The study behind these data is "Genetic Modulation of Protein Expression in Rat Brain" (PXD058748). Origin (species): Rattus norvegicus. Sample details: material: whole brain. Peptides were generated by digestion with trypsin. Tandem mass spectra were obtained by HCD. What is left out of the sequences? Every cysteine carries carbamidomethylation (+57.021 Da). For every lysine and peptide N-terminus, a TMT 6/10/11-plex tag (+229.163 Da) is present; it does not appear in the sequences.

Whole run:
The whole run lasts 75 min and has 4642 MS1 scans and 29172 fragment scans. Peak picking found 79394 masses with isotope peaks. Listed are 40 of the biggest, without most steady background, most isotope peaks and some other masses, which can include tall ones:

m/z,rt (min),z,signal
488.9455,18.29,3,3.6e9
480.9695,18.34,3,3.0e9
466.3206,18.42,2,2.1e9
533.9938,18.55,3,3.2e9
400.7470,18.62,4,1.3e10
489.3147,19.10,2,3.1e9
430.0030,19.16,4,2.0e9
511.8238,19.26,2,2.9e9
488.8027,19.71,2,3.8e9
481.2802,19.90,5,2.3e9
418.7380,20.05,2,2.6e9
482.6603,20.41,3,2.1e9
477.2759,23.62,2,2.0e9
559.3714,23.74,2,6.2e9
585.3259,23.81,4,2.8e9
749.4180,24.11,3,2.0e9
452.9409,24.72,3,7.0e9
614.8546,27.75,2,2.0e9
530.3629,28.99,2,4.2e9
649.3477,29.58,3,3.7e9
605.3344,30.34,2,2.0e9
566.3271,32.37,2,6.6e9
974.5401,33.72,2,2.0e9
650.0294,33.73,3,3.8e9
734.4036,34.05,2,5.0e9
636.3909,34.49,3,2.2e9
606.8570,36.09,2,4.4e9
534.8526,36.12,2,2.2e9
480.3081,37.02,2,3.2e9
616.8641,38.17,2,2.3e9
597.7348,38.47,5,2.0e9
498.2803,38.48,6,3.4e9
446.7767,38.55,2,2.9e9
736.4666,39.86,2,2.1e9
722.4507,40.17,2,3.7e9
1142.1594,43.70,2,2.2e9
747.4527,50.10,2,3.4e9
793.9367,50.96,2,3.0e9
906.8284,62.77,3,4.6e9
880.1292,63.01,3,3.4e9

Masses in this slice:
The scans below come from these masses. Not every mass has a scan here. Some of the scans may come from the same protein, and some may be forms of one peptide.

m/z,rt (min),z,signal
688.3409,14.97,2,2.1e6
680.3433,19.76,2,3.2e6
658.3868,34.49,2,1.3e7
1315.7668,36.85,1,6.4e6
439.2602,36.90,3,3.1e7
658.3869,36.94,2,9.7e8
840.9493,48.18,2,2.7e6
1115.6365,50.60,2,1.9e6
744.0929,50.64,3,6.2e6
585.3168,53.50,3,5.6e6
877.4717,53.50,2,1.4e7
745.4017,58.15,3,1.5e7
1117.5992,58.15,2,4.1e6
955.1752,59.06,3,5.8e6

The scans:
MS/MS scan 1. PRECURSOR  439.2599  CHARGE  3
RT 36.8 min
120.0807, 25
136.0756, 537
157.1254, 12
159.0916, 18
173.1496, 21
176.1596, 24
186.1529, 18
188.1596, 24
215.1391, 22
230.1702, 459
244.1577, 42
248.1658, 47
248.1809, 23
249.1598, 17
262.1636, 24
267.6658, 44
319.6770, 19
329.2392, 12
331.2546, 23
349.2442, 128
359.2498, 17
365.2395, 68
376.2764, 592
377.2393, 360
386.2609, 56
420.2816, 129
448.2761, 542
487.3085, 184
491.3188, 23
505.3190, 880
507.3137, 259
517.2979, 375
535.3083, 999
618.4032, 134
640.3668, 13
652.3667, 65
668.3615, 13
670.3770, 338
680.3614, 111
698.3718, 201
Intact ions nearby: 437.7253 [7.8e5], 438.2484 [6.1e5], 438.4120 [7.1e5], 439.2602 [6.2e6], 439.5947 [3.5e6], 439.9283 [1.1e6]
Best candidate: FASYIEK
How sure: 0.99
From: Glial fibrillary acidic protein (Gfap, P47819)
Assignments: 120.0807 [Imm-F] | 136.0756 [Imm-Y] | 230.1702 [whole tag] | 244.1577 [y2-H2O(2+)] | 349.2442 [a1] | 359.2498 [y1-NH3] | 376.2764 [y1] | 377.2393 [b1] | 420.2816 [a2] | 448.2761 [b2] | 487.3085 [y2-H2O] | 505.3190 [y2] | 507.3137 [a3] | 517.2979 [b3-H2O] | 535.3083 [b3] | 618.4032 [y3] | 670.3770 [a4] | 680.3614 [b4-H2O] | 698.3718 [b4]

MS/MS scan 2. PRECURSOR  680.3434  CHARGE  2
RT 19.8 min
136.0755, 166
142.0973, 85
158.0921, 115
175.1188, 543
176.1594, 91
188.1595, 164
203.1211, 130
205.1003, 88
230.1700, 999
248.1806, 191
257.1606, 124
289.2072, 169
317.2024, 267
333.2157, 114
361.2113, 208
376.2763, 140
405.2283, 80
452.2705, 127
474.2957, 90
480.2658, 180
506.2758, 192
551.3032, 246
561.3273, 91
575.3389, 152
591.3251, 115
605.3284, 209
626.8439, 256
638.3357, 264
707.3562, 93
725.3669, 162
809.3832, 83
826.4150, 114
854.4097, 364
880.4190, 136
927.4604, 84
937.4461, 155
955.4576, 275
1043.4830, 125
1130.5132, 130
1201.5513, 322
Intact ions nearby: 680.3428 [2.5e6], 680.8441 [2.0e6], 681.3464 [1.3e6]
Best candidate: SYASSETMVR
How sure: 0.99
From: Glial fibrillary acidic protein (Gfap, P47819)
Assignments: 136.0755 [Imm-Y] | 158.0921 [y1-NH3] | 175.1188 [y1] | 230.1700 [whole tag] | 257.1606 [y2-NH3] | 289.2072 [a1] | 317.2024 [b1] | 405.2283 [y3] | 452.2705 [a2] | 480.2658 [b2] | 506.2758 [y4] | 551.3032 [b3] | 638.3357 [b4] | 707.3562 [b5-H2O] | 725.3669 [b5] | 809.3832 [y7] | 826.4150 [a6] | 854.4097 [b6] | 880.4190 [y8] | 927.4604 [a7] | 937.4461 [b7-H2O] | 955.4576 [b7] | 1043.4830 [y9]

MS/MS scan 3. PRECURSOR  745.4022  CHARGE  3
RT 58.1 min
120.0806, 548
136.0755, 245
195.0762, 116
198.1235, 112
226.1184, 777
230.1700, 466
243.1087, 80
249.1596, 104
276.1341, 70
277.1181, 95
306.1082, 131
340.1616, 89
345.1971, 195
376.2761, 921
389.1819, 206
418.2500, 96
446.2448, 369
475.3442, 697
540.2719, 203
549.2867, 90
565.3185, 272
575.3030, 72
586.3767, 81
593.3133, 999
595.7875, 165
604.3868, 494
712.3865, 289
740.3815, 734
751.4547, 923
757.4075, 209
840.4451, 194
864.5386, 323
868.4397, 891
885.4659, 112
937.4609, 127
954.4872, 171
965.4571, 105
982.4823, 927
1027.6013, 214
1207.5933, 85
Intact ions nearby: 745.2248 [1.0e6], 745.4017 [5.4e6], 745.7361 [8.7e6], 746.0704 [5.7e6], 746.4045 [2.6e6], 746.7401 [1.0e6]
Best candidate: DTFFQNPQYIFEVK
How sure: 0.99
From: Calpain-5 (Capn5, G3V7U6)
Assignments: 120.0806 [Imm-F] | 136.0755 [Imm-Y] | 198.1235 [internal PQ-CO] | 226.1184 [internal PQ] | 230.1700 [whole tag] | 243.1087 [internal QN] | 276.1341 [internal FQ] | 277.1181 [internal FE] | 340.1616 [internal QNP] | 345.1971 [b1] | 376.2761 [y1] | 389.1819 [internal PQY] | 418.2500 [a2] | 446.2448 [b2] | 475.3442 [y2] | 565.3185 [a3] | 575.3030 [b3-H2O] | 586.3767 [y3-H2O] | 593.3133 [b3] | 604.3868 [y3] | 712.3865 [a4] | 740.3815 [b4] | 751.4547 [y4] | 840.4451 [a5] | 864.5386 [y5] | 868.4397 [b5] | 954.4872 [a6] | 965.4571 [b6-NH3] | 982.4823 [b6] | 1027.6013 [y6] | 1207.5933 [b8]

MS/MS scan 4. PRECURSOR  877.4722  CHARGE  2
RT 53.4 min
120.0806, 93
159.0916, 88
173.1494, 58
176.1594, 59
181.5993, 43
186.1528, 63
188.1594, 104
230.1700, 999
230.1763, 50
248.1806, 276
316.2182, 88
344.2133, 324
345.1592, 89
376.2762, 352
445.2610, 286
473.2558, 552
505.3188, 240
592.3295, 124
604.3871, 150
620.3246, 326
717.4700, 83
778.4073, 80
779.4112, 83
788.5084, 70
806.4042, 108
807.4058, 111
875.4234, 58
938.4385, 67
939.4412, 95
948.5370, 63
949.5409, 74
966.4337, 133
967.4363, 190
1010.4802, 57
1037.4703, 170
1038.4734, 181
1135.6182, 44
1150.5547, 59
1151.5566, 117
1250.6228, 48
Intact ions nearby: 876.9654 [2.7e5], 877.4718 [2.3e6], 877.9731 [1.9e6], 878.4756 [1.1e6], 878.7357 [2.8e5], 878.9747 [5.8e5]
Best candidate: NEFWCALVEK
How sure: 0.99
From: Calpain-5 (Capn5, G3V7U6)
Assignments: 120.0806 [Imm-F] | 159.0916 [Imm-W] | 230.1700 [whole tag] | 316.2182 [a1] | 344.2133 [b1] | 345.1592 [internal CAL] | 376.2762 [y1] | 445.2610 [a2] | 473.2558 [b2] | 505.3188 [y2] | 592.3295 [a3] | 604.3871 [y3] | 620.3246 [b3] | 717.4700 [y4] | 778.4073 [a4] | 788.5084 [y5] | 806.4042 [b4] | 807.4058 [b4 M+1] | 938.4385 [a5] | 948.5370 [y6] | 949.5409 [y6 M+1] | 966.4337 [b5] | 1037.4703 [b6] | 1038.4734 [b6 M+1] | 1150.5547 [b7]

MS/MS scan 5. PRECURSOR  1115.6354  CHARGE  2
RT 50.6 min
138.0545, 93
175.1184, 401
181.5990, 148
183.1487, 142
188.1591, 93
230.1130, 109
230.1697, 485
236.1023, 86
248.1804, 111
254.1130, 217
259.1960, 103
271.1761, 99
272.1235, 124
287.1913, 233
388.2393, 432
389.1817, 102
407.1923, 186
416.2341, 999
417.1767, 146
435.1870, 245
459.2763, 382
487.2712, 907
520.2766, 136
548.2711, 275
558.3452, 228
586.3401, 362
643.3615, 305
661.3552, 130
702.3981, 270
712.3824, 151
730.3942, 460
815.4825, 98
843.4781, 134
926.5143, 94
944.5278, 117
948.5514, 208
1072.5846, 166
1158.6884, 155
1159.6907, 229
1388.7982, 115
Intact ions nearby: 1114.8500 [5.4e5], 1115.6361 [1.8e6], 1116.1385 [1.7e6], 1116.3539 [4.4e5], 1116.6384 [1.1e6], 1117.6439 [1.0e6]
Best candidate: GEAVGSITQPLPSSYLIIR
How sure: 0.99
From: Oxysterol-binding protein (Osbpl8, A0A0G2JXN8)
Assignments: 175.1184 [y1] | 230.1130 [internal TQ] | 230.1697 [whole tag] | 254.1130 [internal PSS-H2O] | 259.1960 [a1] | 271.1761 [y2-NH3] | 272.1235 [internal PSS] | 287.1913 [b1] | 388.2393 [a2] | 416.2341 [b2] | 435.1870 [internal PSSY] | 459.2763 [a3] | 487.2712 [b3] | 548.2711 [internal PSSYL] | 558.3452 [a4] | 586.3401 [b4] | 643.3615 [b5] | 661.3552 [internal PSSYLI] | 702.3981 [a6] | 712.3824 [b6-H2O] | 730.3942 [b6] | 815.4825 [a7] | 843.4781 [b7] | 926.5143 [b8-H2O] | 944.5278 [b8] | 948.5514 [y8] | 1072.5846 [b9] | 1158.6884 [y10]

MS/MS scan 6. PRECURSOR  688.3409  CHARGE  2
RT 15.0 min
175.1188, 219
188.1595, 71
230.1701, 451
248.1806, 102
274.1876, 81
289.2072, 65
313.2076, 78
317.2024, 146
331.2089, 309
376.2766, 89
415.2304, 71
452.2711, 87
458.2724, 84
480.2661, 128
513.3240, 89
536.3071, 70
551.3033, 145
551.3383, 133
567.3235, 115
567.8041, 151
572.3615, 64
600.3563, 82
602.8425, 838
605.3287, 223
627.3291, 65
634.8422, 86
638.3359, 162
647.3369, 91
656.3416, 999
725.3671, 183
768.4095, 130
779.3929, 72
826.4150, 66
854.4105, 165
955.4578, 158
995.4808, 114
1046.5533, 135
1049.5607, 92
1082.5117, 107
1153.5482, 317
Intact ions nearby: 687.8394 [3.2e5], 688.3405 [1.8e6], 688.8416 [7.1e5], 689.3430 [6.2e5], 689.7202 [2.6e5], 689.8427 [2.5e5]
Compared with scan 2, this peptide measures about 16.00 Da heavier. Shared peaks include scan 2's b1, b2, b3, b4, b5, b6, b7 and y1.
Best candidate: SYASSETM(ox)VR
How sure: 0.99
From: Glial fibrillary acidic protein (Gfap, P47819)
Assignments: 175.1188 [y1] | 230.1701 [whole tag] | 274.1876 [y2] | 289.2072 [a1] | 317.2024 [b1] | 452.2711 [a2] | 458.2724 [y4-CH4SO] | 480.2661 [b2] | 551.3033 [b3] | 638.3359 [b4] | 656.3416 [prec-CH4SO(2+)] | 725.3671 [b5] | 826.4150 [a6] | 854.4105 [b6] | 955.4578 [b7] | 995.4808 [y9-CH4SO]

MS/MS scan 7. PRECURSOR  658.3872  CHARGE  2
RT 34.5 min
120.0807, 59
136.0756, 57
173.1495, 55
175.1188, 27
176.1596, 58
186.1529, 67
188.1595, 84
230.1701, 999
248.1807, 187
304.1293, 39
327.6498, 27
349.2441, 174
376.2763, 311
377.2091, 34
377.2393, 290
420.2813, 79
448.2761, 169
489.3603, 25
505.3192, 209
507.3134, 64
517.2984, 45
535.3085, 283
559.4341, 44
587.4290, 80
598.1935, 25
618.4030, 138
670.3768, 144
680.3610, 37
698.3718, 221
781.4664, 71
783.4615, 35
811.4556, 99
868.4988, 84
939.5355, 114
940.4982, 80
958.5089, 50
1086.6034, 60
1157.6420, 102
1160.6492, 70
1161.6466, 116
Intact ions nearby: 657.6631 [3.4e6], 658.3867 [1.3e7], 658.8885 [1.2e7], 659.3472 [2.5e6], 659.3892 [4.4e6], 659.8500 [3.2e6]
Same neutral mass as scan 1, at another charge, but 2 min earlier. Shared peaks include scan 1's b1, b2, b3, b4, y1, y2 and y3.
Best candidate: FASYIEK
How sure: 0.99
From: Glial fibrillary acidic protein (Gfap, P47819)
Assignments: 120.0807 [Imm-F] | 136.0756 [Imm-Y] | 230.1701 [whole tag] | 349.2441 [a1] | 376.2763 [y1] | 377.2393 [b1] | 420.2813 [a2] | 448.2761 [b2] | 505.3192 [y2] | 507.3134 [a3] | 517.2984 [b3-H2O] | 535.3085 [b3] | 618.4030 [y3] | 670.3768 [a4] | 680.3610 [b4-H2O] | 698.3718 [b4] | 781.4664 [y4] | 783.4615 [a5] | 811.4556 [b5] | 868.4988 [y5] | 939.5355 [y6] | 940.4982 [b6]

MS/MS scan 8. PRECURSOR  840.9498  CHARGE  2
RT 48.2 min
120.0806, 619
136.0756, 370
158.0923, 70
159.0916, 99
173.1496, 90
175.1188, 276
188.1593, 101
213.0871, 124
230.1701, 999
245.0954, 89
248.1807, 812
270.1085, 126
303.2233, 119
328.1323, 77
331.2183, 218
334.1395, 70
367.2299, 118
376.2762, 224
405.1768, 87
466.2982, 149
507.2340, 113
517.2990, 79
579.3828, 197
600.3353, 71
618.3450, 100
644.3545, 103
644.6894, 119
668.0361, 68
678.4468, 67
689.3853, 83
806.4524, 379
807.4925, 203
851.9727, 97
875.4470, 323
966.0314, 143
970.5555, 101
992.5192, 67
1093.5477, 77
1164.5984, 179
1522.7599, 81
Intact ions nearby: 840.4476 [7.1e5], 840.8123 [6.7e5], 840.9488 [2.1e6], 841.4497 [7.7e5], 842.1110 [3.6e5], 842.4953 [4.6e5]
Best candidate: TWTAADFAAQITR
How sure: 0.99
From: RT1 class I histocompatibility antigen, AA alpha chain (P16391)
Assignments: 120.0806 [Imm-F] | 158.0923 [y1-NH3] | 159.0916 [Imm-W] | 175.1188 [y1] | 230.1701 [whole tag] | 303.2233 [a1] | 331.2183 [b1] | 334.1395 [internal ADF] | 405.1768 [internal AADF] | 517.2990 [b2] | 600.3353 [b3-H2O] | 618.3450 [b3] | 689.3853 [b4] | 806.4524 [y7] | 875.4470 [b6] | 992.5192 [y9] | 1093.5477 [b8] | 1164.5984 [b9]

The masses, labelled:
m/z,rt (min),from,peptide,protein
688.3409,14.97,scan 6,SYASSETM(ox)VR,Gfap
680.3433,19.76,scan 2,SYASSETMVR,Gfap
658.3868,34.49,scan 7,FASYIEK,Gfap
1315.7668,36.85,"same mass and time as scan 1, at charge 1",FASYIEK,Gfap
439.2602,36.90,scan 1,FASYIEK,Gfap
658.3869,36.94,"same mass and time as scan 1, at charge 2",FASYIEK,Gfap
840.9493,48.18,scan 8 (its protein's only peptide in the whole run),TWTAADFAAQITR,"RT1 class I histocompatibility antigen, AA alpha chain (P16391) (rests on one peptide)"
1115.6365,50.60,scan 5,GEAVGSITQPLPSSYLIIR,Osbpl8
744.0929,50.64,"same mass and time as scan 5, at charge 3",GEAVGSITQPLPSSYLIIR,Osbpl8
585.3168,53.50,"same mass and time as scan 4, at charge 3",NEFWCALVEK,Capn5
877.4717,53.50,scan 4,NEFWCALVEK,Capn5
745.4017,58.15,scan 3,DTFFQNPQYIFEVK,Capn5
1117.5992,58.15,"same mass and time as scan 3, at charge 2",DTFFQNPQYIFEVK,Capn5
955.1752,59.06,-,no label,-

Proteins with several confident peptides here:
- Scans 1, 2, 6 and 7: 2 peptides of Glial fibrillary acidic protein (Gfap, P47819). These scans cover residues 12-21 and 78-84 of its 430 residues.
- Scans 3 and 4: 2 peptides of Calpain-5 (Capn5, G3V7U6). These scans cover residues 266-275 and 492-505 of its 750 residues.